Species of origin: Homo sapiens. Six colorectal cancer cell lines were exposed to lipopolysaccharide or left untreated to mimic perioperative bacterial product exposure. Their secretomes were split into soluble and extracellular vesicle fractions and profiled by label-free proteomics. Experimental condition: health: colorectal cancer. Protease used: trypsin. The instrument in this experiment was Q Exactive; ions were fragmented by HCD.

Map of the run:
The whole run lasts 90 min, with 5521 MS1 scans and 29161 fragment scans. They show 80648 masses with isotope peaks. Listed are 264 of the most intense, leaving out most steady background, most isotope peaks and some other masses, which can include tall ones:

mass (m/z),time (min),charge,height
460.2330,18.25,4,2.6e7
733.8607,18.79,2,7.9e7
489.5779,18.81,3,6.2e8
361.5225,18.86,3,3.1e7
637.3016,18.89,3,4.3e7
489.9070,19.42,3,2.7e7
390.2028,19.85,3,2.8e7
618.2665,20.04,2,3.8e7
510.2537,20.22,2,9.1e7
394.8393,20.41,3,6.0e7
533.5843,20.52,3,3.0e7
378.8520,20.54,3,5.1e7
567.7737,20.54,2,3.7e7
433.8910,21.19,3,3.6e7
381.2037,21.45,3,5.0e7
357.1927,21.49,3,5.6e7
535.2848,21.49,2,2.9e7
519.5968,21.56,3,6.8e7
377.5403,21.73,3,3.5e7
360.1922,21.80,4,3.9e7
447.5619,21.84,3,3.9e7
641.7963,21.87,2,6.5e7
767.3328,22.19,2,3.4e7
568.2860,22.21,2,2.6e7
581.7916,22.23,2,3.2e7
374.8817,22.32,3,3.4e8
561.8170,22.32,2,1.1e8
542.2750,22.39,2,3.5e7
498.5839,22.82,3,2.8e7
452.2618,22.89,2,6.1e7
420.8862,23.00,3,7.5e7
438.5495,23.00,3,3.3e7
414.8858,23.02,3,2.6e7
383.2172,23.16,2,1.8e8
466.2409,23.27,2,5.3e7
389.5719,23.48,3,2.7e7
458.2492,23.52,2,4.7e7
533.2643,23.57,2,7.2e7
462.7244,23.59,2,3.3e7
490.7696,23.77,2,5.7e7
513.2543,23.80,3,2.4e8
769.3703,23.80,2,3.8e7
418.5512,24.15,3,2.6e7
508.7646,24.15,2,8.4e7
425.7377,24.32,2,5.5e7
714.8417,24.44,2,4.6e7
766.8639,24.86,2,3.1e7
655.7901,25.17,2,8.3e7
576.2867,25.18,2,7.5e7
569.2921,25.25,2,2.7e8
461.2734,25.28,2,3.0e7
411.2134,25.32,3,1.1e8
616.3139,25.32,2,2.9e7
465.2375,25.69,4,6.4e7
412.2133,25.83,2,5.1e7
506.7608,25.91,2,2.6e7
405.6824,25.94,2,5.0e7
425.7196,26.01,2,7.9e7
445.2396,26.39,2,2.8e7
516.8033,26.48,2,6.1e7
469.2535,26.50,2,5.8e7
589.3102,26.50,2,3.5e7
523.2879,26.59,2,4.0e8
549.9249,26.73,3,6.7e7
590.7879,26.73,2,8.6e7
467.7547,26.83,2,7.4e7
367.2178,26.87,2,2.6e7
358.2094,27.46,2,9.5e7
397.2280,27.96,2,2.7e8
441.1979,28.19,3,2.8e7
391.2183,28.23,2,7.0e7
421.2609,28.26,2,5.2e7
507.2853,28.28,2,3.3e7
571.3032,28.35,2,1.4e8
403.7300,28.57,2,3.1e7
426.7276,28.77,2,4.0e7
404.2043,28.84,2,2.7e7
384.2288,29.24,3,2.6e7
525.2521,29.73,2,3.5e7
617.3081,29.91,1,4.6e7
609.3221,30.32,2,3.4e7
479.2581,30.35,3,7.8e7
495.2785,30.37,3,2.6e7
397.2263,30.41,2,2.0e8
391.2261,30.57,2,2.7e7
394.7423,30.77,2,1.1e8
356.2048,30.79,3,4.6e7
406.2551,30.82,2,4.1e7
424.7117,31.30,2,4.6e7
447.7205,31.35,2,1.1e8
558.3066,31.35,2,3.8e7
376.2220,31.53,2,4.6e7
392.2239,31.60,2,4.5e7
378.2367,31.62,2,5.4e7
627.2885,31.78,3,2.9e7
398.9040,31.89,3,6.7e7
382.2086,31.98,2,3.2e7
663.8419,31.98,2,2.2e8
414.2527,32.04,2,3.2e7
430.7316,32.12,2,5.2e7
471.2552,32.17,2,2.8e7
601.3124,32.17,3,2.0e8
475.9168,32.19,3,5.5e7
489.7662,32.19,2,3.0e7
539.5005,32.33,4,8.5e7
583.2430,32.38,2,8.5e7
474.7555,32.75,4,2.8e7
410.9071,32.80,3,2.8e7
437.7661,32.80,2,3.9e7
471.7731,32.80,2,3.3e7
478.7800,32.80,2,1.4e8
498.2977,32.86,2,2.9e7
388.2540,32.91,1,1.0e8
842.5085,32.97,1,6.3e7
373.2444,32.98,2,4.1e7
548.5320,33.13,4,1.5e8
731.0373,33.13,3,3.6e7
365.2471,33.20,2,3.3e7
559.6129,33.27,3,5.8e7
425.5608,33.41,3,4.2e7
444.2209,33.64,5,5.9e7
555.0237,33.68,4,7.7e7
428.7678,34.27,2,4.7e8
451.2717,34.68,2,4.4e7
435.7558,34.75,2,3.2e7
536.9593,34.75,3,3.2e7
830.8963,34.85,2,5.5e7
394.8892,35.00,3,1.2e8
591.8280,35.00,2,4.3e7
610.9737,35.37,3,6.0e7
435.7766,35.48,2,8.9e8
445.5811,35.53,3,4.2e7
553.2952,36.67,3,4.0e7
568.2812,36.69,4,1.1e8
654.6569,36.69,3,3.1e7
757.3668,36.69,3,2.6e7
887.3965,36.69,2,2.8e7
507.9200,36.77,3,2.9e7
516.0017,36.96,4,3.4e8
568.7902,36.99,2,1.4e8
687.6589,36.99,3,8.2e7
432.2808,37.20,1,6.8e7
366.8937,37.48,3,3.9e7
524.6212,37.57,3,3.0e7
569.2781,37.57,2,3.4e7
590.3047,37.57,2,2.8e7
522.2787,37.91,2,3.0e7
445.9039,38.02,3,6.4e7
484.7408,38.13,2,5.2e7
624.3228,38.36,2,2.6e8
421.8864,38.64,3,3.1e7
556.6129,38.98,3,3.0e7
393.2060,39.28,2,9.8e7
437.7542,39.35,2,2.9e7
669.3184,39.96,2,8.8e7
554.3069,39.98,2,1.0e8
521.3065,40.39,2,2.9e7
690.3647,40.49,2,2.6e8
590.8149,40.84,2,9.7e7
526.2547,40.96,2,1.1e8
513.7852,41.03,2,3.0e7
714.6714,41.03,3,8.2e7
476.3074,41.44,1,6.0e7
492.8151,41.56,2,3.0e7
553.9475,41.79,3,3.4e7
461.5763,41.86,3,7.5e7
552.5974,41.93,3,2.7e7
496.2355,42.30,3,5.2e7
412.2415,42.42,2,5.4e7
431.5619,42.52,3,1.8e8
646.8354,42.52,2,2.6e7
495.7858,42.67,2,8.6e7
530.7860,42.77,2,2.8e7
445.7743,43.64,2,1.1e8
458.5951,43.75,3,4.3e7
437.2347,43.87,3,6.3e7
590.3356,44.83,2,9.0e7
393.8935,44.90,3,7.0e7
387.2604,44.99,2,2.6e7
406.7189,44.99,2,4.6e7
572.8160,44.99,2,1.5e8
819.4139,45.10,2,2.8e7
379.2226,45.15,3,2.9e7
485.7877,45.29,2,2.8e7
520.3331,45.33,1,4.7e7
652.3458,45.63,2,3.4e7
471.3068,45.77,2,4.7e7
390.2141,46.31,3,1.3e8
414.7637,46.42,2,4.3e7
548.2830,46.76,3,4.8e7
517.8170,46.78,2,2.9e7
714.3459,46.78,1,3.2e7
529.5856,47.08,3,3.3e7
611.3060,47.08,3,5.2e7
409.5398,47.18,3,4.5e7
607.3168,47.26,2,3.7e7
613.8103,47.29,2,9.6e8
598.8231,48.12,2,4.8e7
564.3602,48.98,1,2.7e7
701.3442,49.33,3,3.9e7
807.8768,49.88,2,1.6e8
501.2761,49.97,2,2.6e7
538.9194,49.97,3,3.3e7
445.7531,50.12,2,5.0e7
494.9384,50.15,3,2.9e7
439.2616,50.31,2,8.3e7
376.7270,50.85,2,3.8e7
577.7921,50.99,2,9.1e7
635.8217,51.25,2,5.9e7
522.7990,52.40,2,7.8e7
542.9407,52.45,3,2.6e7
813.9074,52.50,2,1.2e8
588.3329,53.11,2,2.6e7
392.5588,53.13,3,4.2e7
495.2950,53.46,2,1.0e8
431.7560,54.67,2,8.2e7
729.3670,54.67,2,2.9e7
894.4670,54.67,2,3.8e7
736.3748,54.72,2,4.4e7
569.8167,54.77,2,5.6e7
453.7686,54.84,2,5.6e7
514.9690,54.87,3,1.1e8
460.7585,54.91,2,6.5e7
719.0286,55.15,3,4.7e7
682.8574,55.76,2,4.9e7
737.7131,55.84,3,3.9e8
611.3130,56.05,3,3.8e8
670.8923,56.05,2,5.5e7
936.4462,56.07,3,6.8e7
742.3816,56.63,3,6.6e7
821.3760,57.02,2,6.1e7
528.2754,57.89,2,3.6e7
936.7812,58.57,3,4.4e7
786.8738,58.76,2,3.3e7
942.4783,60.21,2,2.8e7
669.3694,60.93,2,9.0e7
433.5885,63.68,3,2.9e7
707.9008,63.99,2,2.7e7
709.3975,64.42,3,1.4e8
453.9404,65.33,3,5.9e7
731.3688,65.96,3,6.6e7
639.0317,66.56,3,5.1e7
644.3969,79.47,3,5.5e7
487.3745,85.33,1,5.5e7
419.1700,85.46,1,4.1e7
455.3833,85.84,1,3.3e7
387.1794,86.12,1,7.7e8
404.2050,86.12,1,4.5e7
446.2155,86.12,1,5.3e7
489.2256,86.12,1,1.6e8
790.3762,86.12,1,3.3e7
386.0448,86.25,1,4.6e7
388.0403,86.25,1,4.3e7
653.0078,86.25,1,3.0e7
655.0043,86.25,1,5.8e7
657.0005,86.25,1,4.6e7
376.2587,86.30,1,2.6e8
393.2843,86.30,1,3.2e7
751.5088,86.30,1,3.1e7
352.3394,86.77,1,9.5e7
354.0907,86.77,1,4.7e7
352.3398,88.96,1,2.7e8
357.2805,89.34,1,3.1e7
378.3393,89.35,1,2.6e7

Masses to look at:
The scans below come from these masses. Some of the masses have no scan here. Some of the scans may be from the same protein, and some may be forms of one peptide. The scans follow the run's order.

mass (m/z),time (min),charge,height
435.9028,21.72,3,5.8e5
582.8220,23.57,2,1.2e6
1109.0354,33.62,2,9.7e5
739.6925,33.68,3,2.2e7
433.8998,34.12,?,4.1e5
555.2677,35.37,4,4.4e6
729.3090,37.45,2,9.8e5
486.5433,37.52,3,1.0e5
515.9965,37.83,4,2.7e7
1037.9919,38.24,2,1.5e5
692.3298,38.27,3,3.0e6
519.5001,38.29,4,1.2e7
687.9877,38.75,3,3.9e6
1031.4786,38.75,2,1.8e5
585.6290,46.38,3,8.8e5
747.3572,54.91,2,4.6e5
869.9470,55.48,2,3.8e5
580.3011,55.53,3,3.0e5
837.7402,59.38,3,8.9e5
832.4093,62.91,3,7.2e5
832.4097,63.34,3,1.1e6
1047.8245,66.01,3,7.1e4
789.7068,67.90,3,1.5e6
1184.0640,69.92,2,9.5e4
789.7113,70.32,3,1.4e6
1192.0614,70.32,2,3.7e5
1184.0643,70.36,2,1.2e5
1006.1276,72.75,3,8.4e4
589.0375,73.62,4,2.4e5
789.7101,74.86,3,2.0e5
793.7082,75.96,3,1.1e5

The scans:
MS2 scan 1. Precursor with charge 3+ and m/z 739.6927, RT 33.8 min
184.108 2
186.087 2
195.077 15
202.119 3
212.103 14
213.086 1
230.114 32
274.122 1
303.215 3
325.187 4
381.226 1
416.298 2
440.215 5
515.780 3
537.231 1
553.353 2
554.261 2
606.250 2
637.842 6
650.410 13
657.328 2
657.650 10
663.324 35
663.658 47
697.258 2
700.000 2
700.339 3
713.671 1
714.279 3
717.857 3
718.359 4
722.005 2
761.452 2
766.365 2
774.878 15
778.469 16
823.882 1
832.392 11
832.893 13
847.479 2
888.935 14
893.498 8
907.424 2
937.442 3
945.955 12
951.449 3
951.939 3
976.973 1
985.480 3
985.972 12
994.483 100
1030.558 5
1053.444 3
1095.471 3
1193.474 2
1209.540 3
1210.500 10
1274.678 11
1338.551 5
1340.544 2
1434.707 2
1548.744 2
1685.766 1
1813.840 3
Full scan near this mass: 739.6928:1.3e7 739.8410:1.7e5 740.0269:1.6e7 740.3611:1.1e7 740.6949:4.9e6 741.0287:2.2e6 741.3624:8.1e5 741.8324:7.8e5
Peptide call: TQPNLDNC(cam)PFHDQPHLKR
Chance of being right: 99%
Close rivals: none in contention
From: Cystatin-C (CST3, P01034)
Annotated peaks: a2+ 202.119; b2-H2O+ 212.103; b2-NH3+ 213.086; b2+ 230.114; y2+ 303.215; int(PNL) 325.187; y6-NH3++ 381.226; y3+ 416.298; int(PNLD) 440.215; y8++ 515.780; y4+ 553.353; int(PNLDN) 554.261; y10++ 637.842; y5+ 650.410; y16+++ 663.324; y16+++ iso1 663.658; y11++ 717.857; y11++ iso1 718.359; y12-NH3++ 766.365; y12++ 774.878; y6+ 778.469; y13-NH3++ 823.882; y13++ 832.392; y13++ iso1 832.893; y14++ 888.935; y7+ 893.498; y15-NH3++ 937.442; y15++ 945.955; y16-H2O++ 985.480; y16-NH3++ 985.972; y16++ 994.483; y8+ 1030.558; y10+ 1274.678; y11+ 1434.707; y12+ 1548.744

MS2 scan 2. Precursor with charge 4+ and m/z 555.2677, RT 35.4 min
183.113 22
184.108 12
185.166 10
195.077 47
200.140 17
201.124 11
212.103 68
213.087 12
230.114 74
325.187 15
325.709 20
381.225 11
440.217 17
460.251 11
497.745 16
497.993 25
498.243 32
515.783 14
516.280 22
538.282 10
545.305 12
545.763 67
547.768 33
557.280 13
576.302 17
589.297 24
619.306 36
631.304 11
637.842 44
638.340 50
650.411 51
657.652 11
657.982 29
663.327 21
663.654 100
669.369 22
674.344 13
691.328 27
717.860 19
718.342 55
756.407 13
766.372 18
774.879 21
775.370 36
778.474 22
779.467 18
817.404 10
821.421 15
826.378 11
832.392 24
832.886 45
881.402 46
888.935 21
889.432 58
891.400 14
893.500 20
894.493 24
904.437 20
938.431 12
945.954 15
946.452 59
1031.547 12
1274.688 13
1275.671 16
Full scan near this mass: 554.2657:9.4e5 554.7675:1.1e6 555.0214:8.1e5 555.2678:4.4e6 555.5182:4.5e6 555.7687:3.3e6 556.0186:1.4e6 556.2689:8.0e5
Relative to scan 1, this peptide measures about 0.99 Da heavier. Shared peaks include that scan's b2+, y5+, y6+, y7+, y8++, y10+, y10++ and y11++. Moved by the same mass, divided by the ion's charge: that scan's y12++ to 775.370, y13++ to 832.886, y14++ to 889.432, y15++ to 946.452, y16+++ to 663.654.
Peptide call: TQPNLDN(deam)C(cam)PFHDQPHLKR
Chance of being right: 70%
Close rivals: TQPN(deam)LDNC(cam)PFHDQPHLKR 10%; TQPNLDNC(cam)PFHDQ(deam)PHLKR 10%
From: Cystatin-C (CST3, P01034)
Annotated peaks, taking the likeliest candidate: y3-NH3++ 200.140; b2-H2O+ 212.103; b2-NH3+ 213.087; b2+ 230.114; int(PNL) 325.187; y5++ 325.709; y6-NH3++ 381.225; int(PNLD) 440.217; y16++++ 497.993; y16++++ iso1 498.243; y8++ 515.783; y15+++ 631.304; y10++ 637.842; y10++ iso1 638.340; y5+ 650.411; y16+++ 663.654; y11++ 717.860; y12-H2O++ 766.372; y12++ 775.370; y6+ 778.474; y13++ 832.886; y14++ 889.432; y7+ 893.500; y15++ 946.452; y10+ 1274.688

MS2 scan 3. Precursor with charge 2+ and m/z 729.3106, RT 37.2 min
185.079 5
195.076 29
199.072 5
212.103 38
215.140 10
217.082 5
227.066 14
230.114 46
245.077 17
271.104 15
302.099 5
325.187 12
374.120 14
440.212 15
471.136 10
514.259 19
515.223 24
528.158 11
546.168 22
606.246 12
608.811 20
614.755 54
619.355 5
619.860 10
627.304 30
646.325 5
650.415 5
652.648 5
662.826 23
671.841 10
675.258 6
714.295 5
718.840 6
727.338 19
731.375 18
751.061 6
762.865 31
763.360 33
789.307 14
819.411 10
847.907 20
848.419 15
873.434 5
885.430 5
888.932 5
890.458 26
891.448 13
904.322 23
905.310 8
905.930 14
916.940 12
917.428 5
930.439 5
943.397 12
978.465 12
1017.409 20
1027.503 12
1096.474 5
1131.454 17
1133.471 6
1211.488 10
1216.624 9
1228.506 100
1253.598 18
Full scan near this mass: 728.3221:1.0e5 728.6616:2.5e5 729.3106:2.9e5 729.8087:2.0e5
Against scan 1, the neutral mass is about 759.45 Da lighter. Recurring here: scan 1's b2+. Moved by the same mass, divided by the ion's charge: scan 1's y8+ to 271.104 (y2+ here), y10+ to 515.223 (y4+ here), y11+ to 675.258 (y5+ here), y12+ to 789.307 (y6+ here), y16++ to 614.755 (y10++ here).
Peptide call: TQPNLDNC(cam)PFHD
Chance of being right: 99%
Close rivals: none in contention
From: Cystatin-C (CST3, P01034)
Annotated peaks: b2-H2O+ 212.103; b2+ 230.114; y2+ 271.104; int(PNL) 325.187; int(PNLD) 440.212; y4+ 515.223; y10-NH3++ 606.246; y10++ 614.755; y5+ 675.258; y6+ 789.307; y7+ 904.322; b8+ 943.397; y8+ 1017.409; y9+ 1131.454; y10-NH3+ 1211.488; y10+ 1228.506

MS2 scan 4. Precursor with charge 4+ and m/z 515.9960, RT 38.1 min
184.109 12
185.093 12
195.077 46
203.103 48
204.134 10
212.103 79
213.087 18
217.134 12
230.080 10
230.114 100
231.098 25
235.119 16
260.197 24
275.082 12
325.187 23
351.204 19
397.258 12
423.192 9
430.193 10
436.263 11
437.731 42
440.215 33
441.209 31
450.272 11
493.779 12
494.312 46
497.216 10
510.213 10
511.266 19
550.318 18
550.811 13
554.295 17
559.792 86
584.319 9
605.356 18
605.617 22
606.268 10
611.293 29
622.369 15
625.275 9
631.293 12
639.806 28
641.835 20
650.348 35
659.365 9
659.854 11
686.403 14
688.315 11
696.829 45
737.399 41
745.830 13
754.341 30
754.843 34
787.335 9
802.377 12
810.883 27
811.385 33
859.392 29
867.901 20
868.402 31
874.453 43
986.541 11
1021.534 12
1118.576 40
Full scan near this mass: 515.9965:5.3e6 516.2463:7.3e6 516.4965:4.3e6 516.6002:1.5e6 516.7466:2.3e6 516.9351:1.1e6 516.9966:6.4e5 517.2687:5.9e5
Relative to scan 1, the neutral mass is about 156.10 Da lighter. Recurring here: scan 1's b2+. Moved by the same mass: that scan's y3+ to 260.197 (y2+ here), y4+ to 397.258 (y3+ here), y5+ to 494.312 (y4+ here), y6+ to 622.369 (y5+ here), y7+ to 737.399 (y6+ here).
Peptide call: TQPNLDNC(cam)PFHDQPHLK
Chance of being right: 99%
Close rivals: none in contention
From: Cystatin-C (CST3, P01034)
Annotated peaks: b2-H2O+ 212.103; b2-NH3+ 213.087; b2+ 230.114; int(PH) 235.119; y2+ 260.197; int(NC(cam)) 275.082; int(PNL) 325.187; y3+ 397.258; y7++ 437.731; int(PNLD) 440.215; b4+ 441.209; y4+ 494.312; int(PFHD) 497.216; y8++ 511.266; b5+ 554.295; y9++ 559.792; y15+++ 611.293; y5+ 622.369; int(PFHDQ) 625.275; y10-NH3++ 631.293; y10++ 639.806; y11-NH3++ 688.315; y11++ 696.829; y6+ 737.399; y12-NH3++ 745.830; y12++ 754.341; y12++ iso1 754.843; y13-NH3++ 802.377; y13++ 810.883; y13++ iso1 811.385; y14-NH3++ 859.392; y14++ 867.901; y14++ iso1 868.402; y7+ 874.453; y8+ 1021.534; y9+ 1118.576

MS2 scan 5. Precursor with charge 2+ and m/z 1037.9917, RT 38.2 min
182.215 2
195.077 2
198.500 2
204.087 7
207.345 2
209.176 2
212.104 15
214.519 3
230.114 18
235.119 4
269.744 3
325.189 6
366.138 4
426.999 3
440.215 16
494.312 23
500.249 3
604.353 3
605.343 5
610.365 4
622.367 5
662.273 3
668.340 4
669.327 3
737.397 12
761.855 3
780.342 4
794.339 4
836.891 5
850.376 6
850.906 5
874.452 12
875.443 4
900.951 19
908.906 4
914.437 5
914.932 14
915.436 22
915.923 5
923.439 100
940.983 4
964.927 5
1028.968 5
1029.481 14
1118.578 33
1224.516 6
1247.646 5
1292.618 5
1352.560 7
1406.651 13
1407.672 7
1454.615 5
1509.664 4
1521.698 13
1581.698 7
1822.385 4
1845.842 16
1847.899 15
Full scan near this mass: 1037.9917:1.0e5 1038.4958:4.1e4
Compared with scan 4, this peptide measures about 14.01 Da heavier. The peaks in common include scan 4's b2+, y4+, y5+, y6+, y7+ and y9+.
Peptide call: TQPNLDNC(pam)PFHDQPHLK
Chance of being right: 90%
Close rivals: none in contention
From: Cystatin-C (CST3, P01034)
Annotated peaks: b2-H2O+ 212.104; b2+ 230.114; int(PH) 235.119; int(PNL) 325.189; int(PNLD) 440.215; y4+ 494.312; y5-NH3+ 605.343; y5+ 622.367; b6+ 669.327; y6+ 737.397; y7+ 874.452; y15-H2O++ 914.437; y15-NH3++ 914.932; y15-NH3++ iso1 915.436; y15++ 923.439; b16++ 964.927; parent-H2O++ 1028.968; parent-NH3++ 1029.481; y9+ 1118.578; y10+ 1292.618; y11+ 1406.651; y12+ 1521.698; b13+ 1581.698; y15+ 1845.842

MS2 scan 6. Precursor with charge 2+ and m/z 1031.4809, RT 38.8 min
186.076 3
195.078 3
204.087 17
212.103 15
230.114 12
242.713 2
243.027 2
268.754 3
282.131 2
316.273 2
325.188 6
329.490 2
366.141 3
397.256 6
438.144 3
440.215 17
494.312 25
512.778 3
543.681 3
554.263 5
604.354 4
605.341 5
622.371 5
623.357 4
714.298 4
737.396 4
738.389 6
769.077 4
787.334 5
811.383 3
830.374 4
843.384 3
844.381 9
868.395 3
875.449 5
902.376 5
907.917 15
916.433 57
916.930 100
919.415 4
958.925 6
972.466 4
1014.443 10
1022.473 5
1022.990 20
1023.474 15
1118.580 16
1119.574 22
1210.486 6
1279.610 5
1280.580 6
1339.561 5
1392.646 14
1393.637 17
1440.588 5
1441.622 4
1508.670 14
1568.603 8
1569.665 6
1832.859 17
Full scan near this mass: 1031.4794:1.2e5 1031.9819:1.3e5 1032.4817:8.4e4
Against scan 4, the neutral mass is about 0.99 Da heavier. Shared peaks include scan 4's b2+, y3+ and y4+. Shifted by that mass, divided by the ion's charge: scan 4's y5+ to 623.357, y6+ to 738.389, y7+ to 875.449, y9+ to 1119.574, y13++ to 811.383.
Peptide call: TQPNLDNC(cam)PFHDQ(deam)PHLK
Chance of being right: 70%
Close rivals: none in contention
From: Cystatin-C (CST3, P01034), if the peptide is right
Annotated peaks: b2-H2O+ 212.103; b2+ 230.114; int(PNL) 325.188; y3+ 397.256; int(PNLD) 440.215; y4+ 494.312; int(PNLDN) 554.263; y5+ 623.357; int(PNLDNC(cam)) 714.298; y6+ 738.389; y13++ 811.383; y14++ 868.395; y7+ 875.449; y15-H2O++ 907.917; y15++ 916.930; y16-NH3++ 972.466; parent-H2O++ 1022.473; parent-NH3++ 1022.990; y9+ 1119.574; y10+ 1279.610; y11+ 1393.637; y12+ 1508.670; y15+ 1832.859

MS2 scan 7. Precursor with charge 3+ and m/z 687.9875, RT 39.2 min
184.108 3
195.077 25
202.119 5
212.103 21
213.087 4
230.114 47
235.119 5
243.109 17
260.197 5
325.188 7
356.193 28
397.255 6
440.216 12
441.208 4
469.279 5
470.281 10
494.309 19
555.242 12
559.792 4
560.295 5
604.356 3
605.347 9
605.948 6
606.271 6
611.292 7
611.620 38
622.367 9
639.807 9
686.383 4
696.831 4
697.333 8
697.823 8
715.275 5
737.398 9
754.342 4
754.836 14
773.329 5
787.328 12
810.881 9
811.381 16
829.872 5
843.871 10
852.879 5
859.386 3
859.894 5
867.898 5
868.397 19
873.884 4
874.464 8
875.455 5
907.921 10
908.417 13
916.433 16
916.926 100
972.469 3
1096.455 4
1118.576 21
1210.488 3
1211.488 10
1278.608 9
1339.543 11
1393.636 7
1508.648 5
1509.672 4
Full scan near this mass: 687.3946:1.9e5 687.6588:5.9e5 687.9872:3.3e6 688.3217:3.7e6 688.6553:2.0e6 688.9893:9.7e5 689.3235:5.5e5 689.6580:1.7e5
Compared with scan 4, the neutral mass is about 0.99 Da heavier. Shared peaks include scan 4's y2+, y3+, y4+, y5+, y6+, y9+, y9++ and y10++. Moved by the same mass, divided by the ion's charge: that scan's y12++ to 754.836, y13++ to 811.381, y14++ to 868.397, y15+++ to 611.620.
Peptide call: TQPNLDN(deam)C(cam)PFHDQPHLK
Chance of being right: 95%
Close rivals: none in contention
From: Cystatin-C (CST3, P01034)
Annotated peaks: a2+ 202.119; b2-H2O+ 212.103; b2-NH3+ 213.087; b2+ 230.114; int(PH) 235.119; y2+ 260.197; int(PNL) 325.188; y3+ 397.255; int(PNLD) 440.216; b4+ 441.208; y4+ 494.309; int(PNLDN(deam)) 555.242; y9++ 559.792; y9++ iso1 560.295; y5-NH3+ 605.347; y15+++ 611.620; y5+ 622.367; y10++ 639.807; int(PNLDN(deam)C(cam)) 715.275; y6+ 737.398; y12++ 754.836; y13++ 811.381; y14-H2O++ 859.386; y14-NH3++ 859.894; y14++ 868.397; y15-H2O++ 907.921; y15-NH3++ 908.417; y15++ 916.926; y9+ 1118.576; y10+ 1278.608; y11+ 1393.636; y12+ 1508.648

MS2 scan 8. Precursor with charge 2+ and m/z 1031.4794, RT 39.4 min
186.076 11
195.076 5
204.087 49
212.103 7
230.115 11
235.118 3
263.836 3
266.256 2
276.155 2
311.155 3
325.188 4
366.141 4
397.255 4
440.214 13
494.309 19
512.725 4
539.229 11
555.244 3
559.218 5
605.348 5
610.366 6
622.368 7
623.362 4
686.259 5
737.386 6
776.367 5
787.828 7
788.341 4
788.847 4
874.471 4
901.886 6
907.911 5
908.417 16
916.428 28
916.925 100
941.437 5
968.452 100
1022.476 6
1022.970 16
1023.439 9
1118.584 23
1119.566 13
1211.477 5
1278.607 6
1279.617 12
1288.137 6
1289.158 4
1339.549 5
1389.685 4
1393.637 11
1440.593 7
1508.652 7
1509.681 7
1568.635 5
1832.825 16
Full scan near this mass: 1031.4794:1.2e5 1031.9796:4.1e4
The same neutral mass as scan 7, in a different charge state and at about the same time. The peaks in common include scan 7's y4+, y5+, y6+, y9+, y10+, y11+, y12+ and y15++.
Peptide call: TQPNLDN(deam)C(cam)PFHDQPHLK
Chance of being right: 98%
Close rivals: none in contention
From: Cystatin-C (CST3, P01034)
Annotated peaks: b2-H2O+ 212.103; b2+ 230.115; int(PH) 235.118; int(PNL) 325.188; y3+ 397.255; int(PNLD) 440.214; y4+ 494.309; int(PNLDN(deam)) 555.244; y5-NH3+ 605.348; y5+ 622.368; y6+ 737.386; b15++ 901.886; y15-H2O++ 907.911; y15-NH3++ 908.417; y15++ 916.925; parent-H2O++ 1022.476; parent-NH3++ 1022.970; b9-H2O+ 1023.439; y9+ 1118.584; y10+ 1278.607; y11+ 1393.637; b12+ 1440.593; y12+ 1508.652; b13+ 1568.635; y15+ 1832.825

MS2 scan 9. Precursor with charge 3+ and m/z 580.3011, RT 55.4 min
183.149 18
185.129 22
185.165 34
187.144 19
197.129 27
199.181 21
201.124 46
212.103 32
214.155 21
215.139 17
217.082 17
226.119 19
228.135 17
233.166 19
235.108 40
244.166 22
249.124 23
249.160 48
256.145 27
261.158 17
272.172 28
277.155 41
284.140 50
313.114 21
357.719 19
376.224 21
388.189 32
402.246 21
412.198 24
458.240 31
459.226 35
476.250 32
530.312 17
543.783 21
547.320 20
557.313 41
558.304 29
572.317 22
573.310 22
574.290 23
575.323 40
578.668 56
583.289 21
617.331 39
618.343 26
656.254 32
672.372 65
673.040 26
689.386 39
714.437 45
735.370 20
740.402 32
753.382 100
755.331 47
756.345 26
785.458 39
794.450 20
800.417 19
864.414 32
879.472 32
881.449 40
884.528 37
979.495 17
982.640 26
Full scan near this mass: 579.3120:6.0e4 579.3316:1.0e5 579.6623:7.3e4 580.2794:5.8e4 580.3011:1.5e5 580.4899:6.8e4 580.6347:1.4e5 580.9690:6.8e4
Peptide call: QIYAVPWQGTM(ox)TLSK
Chance of being right: 90%
Close rivals: none in contention
From: Cystatin-C (CST3, P01034)
Annotated peaks: a2+ 214.155; b3-NH3+ 388.189; int(PWQ) 412.198; b4-H2O+ 458.240; b4-NH3+ 459.226; b4+ 476.250; a5+ 547.320; b5-H2O+ 557.313; parent-H2O+++ 574.290; b5+ 575.323; b6+ 672.372; y7-CH4SO+ 689.386; y7-H2O+ 735.370; y7+ 753.382; y8-NH3+ 864.414

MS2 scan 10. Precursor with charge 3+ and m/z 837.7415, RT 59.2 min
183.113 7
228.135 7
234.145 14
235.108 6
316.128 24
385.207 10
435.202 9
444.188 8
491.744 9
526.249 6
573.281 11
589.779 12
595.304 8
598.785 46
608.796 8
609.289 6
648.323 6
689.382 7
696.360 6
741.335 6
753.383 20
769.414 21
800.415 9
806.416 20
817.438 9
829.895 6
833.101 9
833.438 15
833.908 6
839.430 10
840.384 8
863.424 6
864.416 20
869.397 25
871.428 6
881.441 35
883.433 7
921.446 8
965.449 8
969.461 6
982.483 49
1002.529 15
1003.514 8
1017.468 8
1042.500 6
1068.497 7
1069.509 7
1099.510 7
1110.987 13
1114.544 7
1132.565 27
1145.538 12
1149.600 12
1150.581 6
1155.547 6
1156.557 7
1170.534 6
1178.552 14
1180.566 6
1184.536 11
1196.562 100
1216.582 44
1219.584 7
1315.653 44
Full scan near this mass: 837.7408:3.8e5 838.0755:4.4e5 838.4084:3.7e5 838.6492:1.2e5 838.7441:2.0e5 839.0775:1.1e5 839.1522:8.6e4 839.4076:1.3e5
Peptide call: KAFC(cam)SFQIYAVPW(diox)QGTM(ox)TLSK
Chance of being right: 90%
Close rivals: none in contention
From: Cystatin-C (CST3, P01034)
Annotated peaks: b2-NH3+ 183.113; y2+ 234.145; int(SF) 235.108; int(PW(diox)) 316.128; b7++ 435.202; int(PW(diox)Q) 444.188; b8++ 491.744; b9++ 573.281; y10-H2O++ 589.779; y10++ 598.785; b10++ 608.796; y11++ 648.323; y7-CH4SO+ 689.382; y6+ 696.360; b6+ 741.335; y7+ 753.383; y8-CH4SO+ 817.438; y8-H2O+ 863.424; y8-NH3+ 864.416; b7+ 869.397; y8+ 881.441; b8-NH3+ 965.449; b8+ 982.483; y9+ 1099.510; y10-CH4SO+ 1132.565; b9+ 1145.538; y10-H2O+ 1178.552; y10+ 1196.562; b10+ 1216.582; b11+ 1315.653

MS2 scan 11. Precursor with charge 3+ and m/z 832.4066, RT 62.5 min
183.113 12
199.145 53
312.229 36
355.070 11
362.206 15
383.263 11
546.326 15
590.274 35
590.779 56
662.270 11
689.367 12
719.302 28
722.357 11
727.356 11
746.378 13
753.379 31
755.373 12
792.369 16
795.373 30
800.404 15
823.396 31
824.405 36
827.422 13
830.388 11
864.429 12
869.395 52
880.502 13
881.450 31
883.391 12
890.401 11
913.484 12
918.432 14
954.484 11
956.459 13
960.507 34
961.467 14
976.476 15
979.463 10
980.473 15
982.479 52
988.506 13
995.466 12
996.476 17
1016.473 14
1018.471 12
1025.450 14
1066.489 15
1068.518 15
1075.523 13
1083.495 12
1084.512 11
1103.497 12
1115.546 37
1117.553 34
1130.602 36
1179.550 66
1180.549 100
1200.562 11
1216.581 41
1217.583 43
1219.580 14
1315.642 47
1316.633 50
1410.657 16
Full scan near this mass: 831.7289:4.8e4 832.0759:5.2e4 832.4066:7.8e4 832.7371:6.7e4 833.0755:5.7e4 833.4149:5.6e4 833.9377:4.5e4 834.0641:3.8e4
Peptide call: unidentified

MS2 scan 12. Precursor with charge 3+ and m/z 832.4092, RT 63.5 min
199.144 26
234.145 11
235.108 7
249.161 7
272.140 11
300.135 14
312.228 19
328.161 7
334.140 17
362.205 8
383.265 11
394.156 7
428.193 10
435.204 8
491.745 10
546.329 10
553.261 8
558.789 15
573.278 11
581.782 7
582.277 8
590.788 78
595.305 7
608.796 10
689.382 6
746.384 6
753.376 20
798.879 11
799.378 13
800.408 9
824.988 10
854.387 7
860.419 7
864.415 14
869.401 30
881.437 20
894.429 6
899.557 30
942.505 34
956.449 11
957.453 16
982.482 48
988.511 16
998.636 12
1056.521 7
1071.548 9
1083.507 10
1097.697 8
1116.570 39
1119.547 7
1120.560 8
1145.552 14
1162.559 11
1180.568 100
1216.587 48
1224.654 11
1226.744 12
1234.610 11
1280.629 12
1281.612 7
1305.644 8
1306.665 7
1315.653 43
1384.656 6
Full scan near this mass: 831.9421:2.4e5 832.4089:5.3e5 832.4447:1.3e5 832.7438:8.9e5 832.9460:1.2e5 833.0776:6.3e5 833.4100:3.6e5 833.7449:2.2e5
Against scan 10, the neutral mass is about 16.00 Da lighter. Recurring here: scan 10's b9+, b9++, b10+, b10++, b11+, y2+, y7+ and y8+. Shifted by that mass, divided by the ion's charge: scan 10's y9+ to 1083.507, y10+ to 1180.568, y10++ to 590.788.
Peptide call: KAFC(cam)SFQIYAVPW(ox)QGTM(ox)TLSK
Chance of being right: 90%
Close rivals: none in contention
From: Cystatin-C (CST3, P01034)
Annotated peaks: y2+ 234.145; int(SF) 235.108; int(PW(ox)-CO) 272.140; int(PW(ox)) 300.135; int(PW(ox)Q) 428.193; b7++ 435.204; b8++ 491.745; y10-CH4SO++ 558.789; b9++ 573.278; y10-H2O++ 581.782; y10-NH3++ 582.277; y10++ 590.788; b10++ 608.796; y7-CH4SO+ 689.382; y7+ 753.376; b13-H2O++ 798.879; b13-NH3++ 799.378; y8-NH3+ 864.415; b7+ 869.401; y8+ 881.437; b8+ 982.482; y9+ 1083.507; y10-CH4SO+ 1116.570; b9+ 1145.552; y10-H2O+ 1162.559; y10+ 1180.568; b10+ 1216.587; b11+ 1315.653

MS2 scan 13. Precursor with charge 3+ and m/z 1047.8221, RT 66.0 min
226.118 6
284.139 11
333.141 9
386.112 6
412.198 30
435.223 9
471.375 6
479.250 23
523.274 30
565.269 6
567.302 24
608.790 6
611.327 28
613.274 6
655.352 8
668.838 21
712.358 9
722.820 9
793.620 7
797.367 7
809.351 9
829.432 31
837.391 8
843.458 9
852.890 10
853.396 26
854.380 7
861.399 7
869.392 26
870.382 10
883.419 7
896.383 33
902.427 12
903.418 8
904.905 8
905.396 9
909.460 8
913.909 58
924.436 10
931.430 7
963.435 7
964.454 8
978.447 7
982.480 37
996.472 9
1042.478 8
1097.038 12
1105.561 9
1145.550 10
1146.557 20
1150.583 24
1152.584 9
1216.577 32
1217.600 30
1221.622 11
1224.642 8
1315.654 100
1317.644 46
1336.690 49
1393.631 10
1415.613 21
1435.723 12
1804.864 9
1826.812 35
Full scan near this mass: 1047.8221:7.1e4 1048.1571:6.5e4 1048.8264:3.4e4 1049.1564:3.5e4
Relative to scan 12, the neutral mass is about 646.24 Da heavier. The peaks in common include that scan's b7+, b8+, b9+, b10+, b10++ and b11+. Shifted by that mass, divided by the ion's charge: scan 12's y10+ to 1826.812 (y16+ here), y10++ to 913.909 (y16++ here).
Peptide call: KAFC(cam)SFQIYAVPWQGTM(ox)TLSKSTC(cam)QDA
Chance of being right: 90%
Close rivals: none in contention
From: Cystatin-C (CST3, P01034)
Annotated peaks: y3+ 333.141; int(PWQ) 412.198; b10++ 608.790; y7+ 809.351; b7+ 869.392; b15-H2O++ 883.419; y8+ 896.383; y16-H2O++ 904.905; y16-NH3++ 905.396; y16++ 913.909; y17++ 963.435; b8-H2O+ 964.454; b8+ 982.480; b9+ 1145.550; b10+ 1216.577; b11+ 1315.654; y13+ 1415.613; y16+ 1826.812

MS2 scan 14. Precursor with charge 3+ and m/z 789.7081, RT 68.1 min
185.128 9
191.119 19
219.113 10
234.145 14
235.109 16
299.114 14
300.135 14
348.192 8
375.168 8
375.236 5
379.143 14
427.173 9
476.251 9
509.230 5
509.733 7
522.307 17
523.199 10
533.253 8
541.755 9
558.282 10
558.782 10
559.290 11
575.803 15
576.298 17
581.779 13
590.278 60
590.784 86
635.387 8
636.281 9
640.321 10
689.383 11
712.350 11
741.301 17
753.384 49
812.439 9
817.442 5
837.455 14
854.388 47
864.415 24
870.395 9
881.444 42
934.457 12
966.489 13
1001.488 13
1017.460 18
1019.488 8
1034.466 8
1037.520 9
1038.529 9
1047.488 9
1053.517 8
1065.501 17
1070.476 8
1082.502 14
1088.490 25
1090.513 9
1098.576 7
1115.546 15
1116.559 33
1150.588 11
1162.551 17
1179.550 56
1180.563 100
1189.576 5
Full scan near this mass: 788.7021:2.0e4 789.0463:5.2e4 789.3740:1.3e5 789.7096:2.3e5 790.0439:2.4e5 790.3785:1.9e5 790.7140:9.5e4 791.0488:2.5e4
Peptide call: AFC(cam)SFQIYAVPWQGTM(diox)TLSK
Chance of being right: 35%
Close rivals: none in contention
From: Cystatin-C (CST3, P01034), if the peptide is right
Annotated peaks: a2+ 191.119; b2+ 219.113; y2+ 234.145; int(IYA) 348.192; b3+ 379.143; int(SFQI) 476.251; int(C(cam)SFQ) 523.199; y9-H2O++ 533.253; y10-H2O++ 581.779; y10++ 590.784; y11++ 640.321; y6+ 712.350; b6+ 741.301; b7+ 854.388; b8+ 1017.460; y9-H2O+ 1065.501; b9-H2O+ 1070.476; b9+ 1088.490; y10-H2O+ 1162.551; y10+ 1180.563

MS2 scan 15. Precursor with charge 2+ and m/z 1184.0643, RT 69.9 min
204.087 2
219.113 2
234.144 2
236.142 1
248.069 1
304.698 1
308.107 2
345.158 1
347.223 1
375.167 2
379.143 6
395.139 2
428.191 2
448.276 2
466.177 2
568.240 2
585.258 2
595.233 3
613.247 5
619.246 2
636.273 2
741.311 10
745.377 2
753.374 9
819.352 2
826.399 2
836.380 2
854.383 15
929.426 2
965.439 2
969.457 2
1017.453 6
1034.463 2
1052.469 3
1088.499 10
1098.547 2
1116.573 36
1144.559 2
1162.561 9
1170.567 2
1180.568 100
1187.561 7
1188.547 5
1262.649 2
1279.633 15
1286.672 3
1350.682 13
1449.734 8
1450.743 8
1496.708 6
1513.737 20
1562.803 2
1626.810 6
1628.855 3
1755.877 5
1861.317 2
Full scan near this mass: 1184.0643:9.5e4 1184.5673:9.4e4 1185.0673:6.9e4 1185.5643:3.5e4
Against scan 12, this peptide measures about 128.09 Da lighter. The peaks in common include that scan's y2+, y7+ and y10+. Shifted by that mass: that scan's b7+ to 741.311 (b6+ here), b8+ to 854.383 (b7+ here), b9+ to 1017.453 (b8+ here), b10+ to 1088.499 (b9+ here), b11+ to 1187.561 (b10+ here).
Peptide call: AFC(cam)SFQIYAVPW(ox)QGTM(ox)TLSK
Chance of being right: 70%
Close rivals: AFC(cam)SFQIYAVP(ox)WQGTM(ox)TLSK 5%
From: Cystatin-C (CST3, P01034), if the peptide is right
Annotated peaks, taking the likeliest candidate: b2+ 219.113; y2+ 234.144; int(C(cam)S) 248.069; int(FC(cam)) 308.107; y3+ 347.223; b3+ 379.143; int(FC(cam)S) 395.139; int(PW(ox)Q) 428.191; y4+ 448.276; b4+ 466.177; b5-H2O+ 595.233; b5+ 613.247; b6+ 741.311; y7+ 753.374; b7-H2O+ 836.380; b7+ 854.383; b8+ 1017.453; b9+ 1088.499; y10-CH4SO+ 1116.573; y10-H2O+ 1162.561; y10+ 1180.568; b10+ 1187.561; y11+ 1279.633; y12-CH4SO+ 1286.672; y12+ 1350.682; y13-CH4SO+ 1449.734; y13-CH4SO+ iso1 1450.743; y13-NH3+ 1496.708; y13+ 1513.737; y14+ 1626.810

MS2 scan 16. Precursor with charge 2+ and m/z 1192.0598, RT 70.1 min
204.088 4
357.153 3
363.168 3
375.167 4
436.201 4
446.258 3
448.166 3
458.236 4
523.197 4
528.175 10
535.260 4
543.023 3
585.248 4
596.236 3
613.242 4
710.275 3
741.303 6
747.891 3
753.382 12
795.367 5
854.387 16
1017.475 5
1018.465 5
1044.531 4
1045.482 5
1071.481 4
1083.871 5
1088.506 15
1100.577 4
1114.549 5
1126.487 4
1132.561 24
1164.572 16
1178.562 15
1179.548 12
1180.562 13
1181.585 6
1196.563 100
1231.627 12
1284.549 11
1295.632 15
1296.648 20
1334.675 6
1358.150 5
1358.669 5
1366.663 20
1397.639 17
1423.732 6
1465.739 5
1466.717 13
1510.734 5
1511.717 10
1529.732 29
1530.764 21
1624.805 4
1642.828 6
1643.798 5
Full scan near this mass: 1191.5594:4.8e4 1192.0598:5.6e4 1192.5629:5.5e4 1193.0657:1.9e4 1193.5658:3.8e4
Peptide call: AFC(cam)SFQIYAVPW(diox)QGTM(ox)TLSK
Chance of being right: 40%
Close rivals: none in contention
From: Cystatin-C (CST3, P01034), if the peptide is right
Annotated peaks: int(SFQ) 363.168; b4-H2O+ 448.166; int(C(cam)SFQ) 523.197; a5+ 585.248; b5+ 613.242; b6+ 741.303; y7+ 753.382; b7+ 854.387; y10-CH4SO+ 1132.561; y10-H2O+ 1178.562; y10+ 1196.563; y11-CH4SO+ 1231.627; y11+ 1295.632; y12+ 1366.663; y13-CH4SO+ 1465.739; y13-H2O+ 1511.717; y13+ 1529.732; y14-H2O+ 1624.805; y14+ 1642.828

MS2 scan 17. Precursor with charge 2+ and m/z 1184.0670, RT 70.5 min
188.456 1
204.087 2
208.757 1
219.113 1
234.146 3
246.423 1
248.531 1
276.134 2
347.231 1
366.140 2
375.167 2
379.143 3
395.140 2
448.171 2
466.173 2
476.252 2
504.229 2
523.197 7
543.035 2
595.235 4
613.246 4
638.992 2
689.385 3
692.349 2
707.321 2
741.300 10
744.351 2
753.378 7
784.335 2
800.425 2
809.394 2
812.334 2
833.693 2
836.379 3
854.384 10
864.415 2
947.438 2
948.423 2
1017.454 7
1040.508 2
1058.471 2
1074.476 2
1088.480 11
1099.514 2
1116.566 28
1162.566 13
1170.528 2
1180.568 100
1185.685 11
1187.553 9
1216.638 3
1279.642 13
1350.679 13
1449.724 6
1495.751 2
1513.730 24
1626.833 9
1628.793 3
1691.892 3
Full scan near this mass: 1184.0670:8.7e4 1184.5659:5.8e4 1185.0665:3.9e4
Against scan 12, the neutral mass is about 128.09 Da lighter. Shared peaks include that scan's y2+, y7+ and y10+. Shifted by that mass: scan 12's b7+ to 741.300 (b6+ here), b8+ to 854.384 (b7+ here), b9+ to 1017.454 (b8+ here), b10+ to 1088.480 (b9+ here), b11+ to 1187.553 (b10+ here).
Peptide call: AFC(cam)SFQIYAVPW(ox)QGTM(ox)TLSK
Chance of being right: 70%
Close rivals: AFC(cam)SFQIYAVP(ox)WQGTM(ox)TLSK 5%
From: Cystatin-C (CST3, P01034), if the peptide is right
Annotated peaks, taking the likeliest candidate: b2+ 219.113; y2+ 234.146; int(FQ) 276.134; y3+ 347.231; b3+ 379.143; int(FC(cam)S) 395.140; b4-H2O+ 448.171; b4+ 466.173; int(SFQI) 476.252; int(C(cam)SFQ) 523.197; b5-H2O+ 595.235; b5+ 613.246; y7-CH4SO+ 689.385; b6+ 741.300; y7+ 753.378; b7-H2O+ 836.379; b7+ 854.384; y8-NH3+ 864.415; b8+ 1017.454; b9+ 1088.480; y10-CH4SO+ 1116.566; y10-H2O+ 1162.566; b10-NH3+ 1170.528; y10+ 1180.568; b10+ 1187.553; y11+ 1279.642; y12+ 1350.679; y13-H2O+ 1495.751; y13+ 1513.730; y14+ 1626.833

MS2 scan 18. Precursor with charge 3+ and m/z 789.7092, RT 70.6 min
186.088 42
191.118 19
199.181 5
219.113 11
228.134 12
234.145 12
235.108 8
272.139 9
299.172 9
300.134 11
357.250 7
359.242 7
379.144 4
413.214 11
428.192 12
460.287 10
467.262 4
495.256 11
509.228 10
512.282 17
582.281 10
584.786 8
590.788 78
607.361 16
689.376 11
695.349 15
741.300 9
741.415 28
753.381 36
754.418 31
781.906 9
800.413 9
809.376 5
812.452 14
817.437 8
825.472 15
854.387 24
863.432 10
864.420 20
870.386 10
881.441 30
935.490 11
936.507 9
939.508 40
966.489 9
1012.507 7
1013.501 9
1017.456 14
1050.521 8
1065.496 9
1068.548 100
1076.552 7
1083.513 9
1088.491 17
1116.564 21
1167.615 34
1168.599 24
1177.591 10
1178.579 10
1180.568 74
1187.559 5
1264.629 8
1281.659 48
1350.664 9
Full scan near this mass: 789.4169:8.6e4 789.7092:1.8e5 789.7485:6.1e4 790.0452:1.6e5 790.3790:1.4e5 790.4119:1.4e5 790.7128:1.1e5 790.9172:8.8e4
Against scan 12, this peptide measures about 128.10 Da lighter. Recurring here: that scan's y2+, y7+, y8+, y9+, y10+ and y10++. Shifted by that mass: that scan's b7+ to 741.300 (b6+ here), b8+ to 854.387 (b7+ here), b9+ to 1017.456 (b8+ here), b10+ to 1088.491 (b9+ here), b11+ to 1187.559 (b10+ here).
Peptide call: AFC(cam)SFQIYAVPW(ox)QGTM(ox)TLSK
Chance of being right: 90%
Close rivals: none in contention
From: Cystatin-C (CST3, P01034)
Annotated peaks: a2+ 191.118; b2+ 219.113; y2+ 234.145; b3+ 379.144; int(PW(ox)Q) 428.192; y10++ 590.788; b6+ 741.300; y7+ 753.381; y8-CH4SO+ 817.437; b7+ 854.387; y8-H2O+ 863.432; y8-NH3+ 864.420; y8+ 881.441; b8+ 1017.456; y9-H2O+ 1065.496; y9+ 1083.513; b9+ 1088.491; y10-CH4SO+ 1116.564; y10+ 1180.568; b10+ 1187.559; y12+ 1350.664

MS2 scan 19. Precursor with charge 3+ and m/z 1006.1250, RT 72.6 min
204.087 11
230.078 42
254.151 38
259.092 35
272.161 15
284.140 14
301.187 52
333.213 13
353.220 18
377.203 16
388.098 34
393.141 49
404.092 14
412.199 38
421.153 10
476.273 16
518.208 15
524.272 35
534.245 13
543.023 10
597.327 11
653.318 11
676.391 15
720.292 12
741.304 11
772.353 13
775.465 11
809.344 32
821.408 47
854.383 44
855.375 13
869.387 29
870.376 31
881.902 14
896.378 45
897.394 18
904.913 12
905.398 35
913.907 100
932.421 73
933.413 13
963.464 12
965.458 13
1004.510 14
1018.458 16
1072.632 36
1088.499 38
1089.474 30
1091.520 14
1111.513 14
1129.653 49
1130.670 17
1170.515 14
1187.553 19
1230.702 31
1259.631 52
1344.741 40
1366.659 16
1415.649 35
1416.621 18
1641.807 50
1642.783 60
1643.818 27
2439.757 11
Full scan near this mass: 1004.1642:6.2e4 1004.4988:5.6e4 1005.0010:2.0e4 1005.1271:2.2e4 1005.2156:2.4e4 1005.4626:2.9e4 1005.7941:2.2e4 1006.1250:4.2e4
Peptide call: AFC(cam)SFQIYAVPWQGTM(ox)TLSKSTC(cam)QDA as its M+3 isotope
Chance of being right: 80%
Close rivals: AFC(cam)SFQIYAVPW(ox)QGTMTLSKSTC(cam)QDA as its M+3 isotope 5%
From: Cystatin-C (CST3, P01034)
Annotated peaks, taking the likeliest candidate: int(PWQ) 412.199; b6+ 741.304; y14++ 772.353; y7+ 809.344; b7+ 854.383; y16-CH4SO++ 881.902; y8+ 896.378; y16-H2O++ 904.913; y16-NH3++ 905.398; y16++ 913.907; y24+++ 932.421; b9+ 1088.499; b10-NH3+ 1170.515; b10+ 1187.553

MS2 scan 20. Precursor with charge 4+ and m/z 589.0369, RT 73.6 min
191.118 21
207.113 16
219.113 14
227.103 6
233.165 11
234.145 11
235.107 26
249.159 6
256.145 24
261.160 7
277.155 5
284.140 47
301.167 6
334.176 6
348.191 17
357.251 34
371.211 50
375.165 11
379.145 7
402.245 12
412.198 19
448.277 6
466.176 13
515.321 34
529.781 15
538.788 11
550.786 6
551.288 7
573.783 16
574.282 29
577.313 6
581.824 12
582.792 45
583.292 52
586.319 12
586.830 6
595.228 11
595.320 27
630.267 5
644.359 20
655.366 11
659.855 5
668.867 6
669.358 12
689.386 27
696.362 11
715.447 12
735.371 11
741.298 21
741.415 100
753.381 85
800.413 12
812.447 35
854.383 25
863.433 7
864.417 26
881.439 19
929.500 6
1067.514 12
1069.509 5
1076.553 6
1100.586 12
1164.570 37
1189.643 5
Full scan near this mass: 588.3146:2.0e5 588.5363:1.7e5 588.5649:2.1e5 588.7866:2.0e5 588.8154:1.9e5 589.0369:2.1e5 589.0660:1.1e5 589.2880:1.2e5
Peptide call: AFC(cam)SFQIYAVPWQGTM(ox)TLSK as its M+2 isotope
Chance of being right: 99%
Close rivals: none in contention
From: Cystatin-C (CST3, P01034)
Annotated peaks: a2+ 191.118; b2+ 219.113; y2+ 234.145; int(YAV) 334.176; int(IYA) 348.191; b3+ 379.145; int(PWQ) 412.198; y4+ 448.277; b4+ 466.176; y10-CH4SO++ 550.786; y10-CH4SO++ iso1 551.288; y10-H2O++ 573.783; y10-NH3++ 574.282; y5-H2O+ 577.313; y10++ 582.792; y10++ iso1 583.292; b5-H2O+ 595.228; y5+ 595.320; y7-CH4SO+ 689.386; y6+ 696.362; y7-H2O+ 735.371; b6+ 741.298; y7+ 753.381; b7+ 854.383; y8-H2O+ 863.433; y8-NH3+ 864.417; y8+ 881.439; y9+ 1067.514; y10+ 1164.570

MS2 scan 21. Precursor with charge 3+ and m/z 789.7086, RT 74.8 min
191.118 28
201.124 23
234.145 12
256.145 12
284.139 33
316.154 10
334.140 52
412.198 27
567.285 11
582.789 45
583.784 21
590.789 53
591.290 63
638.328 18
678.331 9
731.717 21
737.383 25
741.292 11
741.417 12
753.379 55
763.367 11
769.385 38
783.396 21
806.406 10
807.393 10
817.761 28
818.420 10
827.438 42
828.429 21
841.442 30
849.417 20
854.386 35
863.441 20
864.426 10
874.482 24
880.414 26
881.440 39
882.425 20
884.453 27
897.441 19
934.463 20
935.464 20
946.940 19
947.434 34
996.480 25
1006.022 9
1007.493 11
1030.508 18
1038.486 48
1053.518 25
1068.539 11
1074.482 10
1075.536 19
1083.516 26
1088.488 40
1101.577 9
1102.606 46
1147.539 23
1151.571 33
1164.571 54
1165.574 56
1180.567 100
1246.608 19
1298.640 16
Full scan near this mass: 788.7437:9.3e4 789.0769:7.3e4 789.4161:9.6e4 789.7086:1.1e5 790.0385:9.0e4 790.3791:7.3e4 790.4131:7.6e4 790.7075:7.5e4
Peptide call: AFC(cam)SFQIYAVPWQGTM(diox)TLSK
Chance of being right: 35%
Close rivals: none in contention
From: Cystatin-C (CST3, P01034), if the peptide is right
Annotated peaks: a2+ 191.118; y2+ 234.145; int(PWQ) 412.198; y10++ 590.789; y10++ iso1 591.290; y7+ 769.385; b7+ 854.386; y8-NH3+ 880.414; y8+ 897.441; y9+ 1083.516; b9+ 1088.488; y10+ 1180.567

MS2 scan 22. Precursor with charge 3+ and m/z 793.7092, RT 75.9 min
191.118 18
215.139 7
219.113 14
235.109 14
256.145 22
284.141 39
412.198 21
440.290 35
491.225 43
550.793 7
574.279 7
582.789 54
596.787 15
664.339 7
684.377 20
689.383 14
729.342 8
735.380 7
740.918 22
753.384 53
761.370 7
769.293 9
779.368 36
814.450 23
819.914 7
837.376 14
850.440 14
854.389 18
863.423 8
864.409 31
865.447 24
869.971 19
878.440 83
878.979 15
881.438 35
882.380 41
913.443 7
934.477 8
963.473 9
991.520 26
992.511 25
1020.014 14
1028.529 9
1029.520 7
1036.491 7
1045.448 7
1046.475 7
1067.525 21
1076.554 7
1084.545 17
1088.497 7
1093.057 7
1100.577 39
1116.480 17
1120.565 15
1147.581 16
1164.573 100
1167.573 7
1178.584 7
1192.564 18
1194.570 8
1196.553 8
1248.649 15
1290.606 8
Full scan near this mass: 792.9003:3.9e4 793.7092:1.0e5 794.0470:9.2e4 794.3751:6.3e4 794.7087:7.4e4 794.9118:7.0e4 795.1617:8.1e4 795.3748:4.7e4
Peptide call: AFC(cam)S(fo)FQIYAVPWQGTM(ox)TLSK
Chance of being right: 35%
Close rivals: none in contention
From: Cystatin-C (CST3, P01034), if the peptide is right
Annotated peaks: a2+ 191.118; b2+ 219.113; int(PWQ) 412.198; y10-CH4SO++ 550.793; y10-NH3++ 574.279; y10++ 582.789; y7-CH4SO+ 689.383; y7-H2O+ 735.380; y7+ 753.384; b6+ 769.293; a7+ 854.389; y8-H2O+ 863.423; y8-NH3+ 864.409; y8+ 881.438; b7+ 882.380; y16-H2O++ 934.477; b8+ 1045.448; y9+ 1067.525; y10-CH4SO+ 1100.577; b9+ 1116.480; y10+ 1164.573

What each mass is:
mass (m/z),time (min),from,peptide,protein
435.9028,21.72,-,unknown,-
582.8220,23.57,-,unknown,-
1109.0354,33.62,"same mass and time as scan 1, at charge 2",TQPNLDNC(cam)PFHDQPHLKR,CST3
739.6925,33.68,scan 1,TQPNLDNC(cam)PFHDQPHLKR,CST3
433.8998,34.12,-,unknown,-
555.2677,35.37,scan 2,TQPNLDN(deam)C(cam)PFHDQPHLKR (site uncertain),CST3
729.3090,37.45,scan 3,TQPNLDNC(cam)PFHD,CST3
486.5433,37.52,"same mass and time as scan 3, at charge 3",TQPNLDNC(cam)PFHD,CST3
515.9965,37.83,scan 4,TQPNLDNC(cam)PFHDQPHLK,CST3
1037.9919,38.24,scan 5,TQPNLDNC(pam)PFHDQPHLK,CST3
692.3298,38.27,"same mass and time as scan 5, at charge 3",TQPNLDNC(pam)PFHDQPHLK,CST3
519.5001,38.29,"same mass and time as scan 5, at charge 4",TQPNLDNC(pam)PFHDQPHLK,CST3
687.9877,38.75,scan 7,TQPNLDN(deam)C(cam)PFHDQPHLK,CST3
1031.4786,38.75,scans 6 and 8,TQPNLDN(deam)C(cam)PFHDQPHLK,CST3
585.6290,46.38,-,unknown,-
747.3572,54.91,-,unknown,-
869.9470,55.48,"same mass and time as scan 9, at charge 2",QIYAVPWQGTM(ox)TLSK,CST3
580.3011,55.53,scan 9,QIYAVPWQGTM(ox)TLSK,CST3
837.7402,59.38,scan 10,KAFC(cam)SFQIYAVPW(diox)QGTM(ox)TLSK,CST3
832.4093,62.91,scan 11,unknown,-
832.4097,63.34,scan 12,KAFC(cam)SFQIYAVPW(ox)QGTM(ox)TLSK,CST3
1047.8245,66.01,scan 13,KAFC(cam)SFQIYAVPWQGTM(ox)TLSKSTC(cam)QDA,CST3
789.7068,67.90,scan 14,AFC(cam)SFQIYAVPWQGTM(diox)TLSK (only a guess),"CST3, if the peptide is right"
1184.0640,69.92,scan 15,AFC(cam)SFQIYAVPW(ox)QGTM(ox)TLSK (uncertain),"CST3, if the peptide is right"
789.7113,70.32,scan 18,AFC(cam)SFQIYAVPW(ox)QGTM(ox)TLSK,CST3
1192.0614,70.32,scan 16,AFC(cam)SFQIYAVPW(diox)QGTM(ox)TLSK (only a guess),"CST3, if the peptide is right"
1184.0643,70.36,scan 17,AFC(cam)SFQIYAVPW(ox)QGTM(ox)TLSK (uncertain),"CST3, if the peptide is right"
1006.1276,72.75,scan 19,AFC(cam)SFQIYAVPWQGTM(ox)TLSKSTC(cam)QDA as its M+3 isotope (site uncertain),CST3
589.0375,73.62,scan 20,AFC(cam)SFQIYAVPWQGTM(ox)TLSK as its M+2 isotope,CST3
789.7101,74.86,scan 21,AFC(cam)SFQIYAVPWQGTM(diox)TLSK (only a guess),"CST3, if the peptide is right"
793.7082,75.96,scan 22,AFC(cam)S(fo)FQIYAVPWQGTM(ox)TLSK (only a guess),"CST3, if the peptide is right"

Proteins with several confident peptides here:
- Scans 1, 2, 3, 4, 5, 7, 8, 9, 10, 12, 13, 18, 19 and 20: 8 peptides of Cystatin-C (CST3, P01034). These scans cover residues 102-146 of its 146 residues. Scans 6, 14, 15, 16, 17, 21 and 22 may belong here too.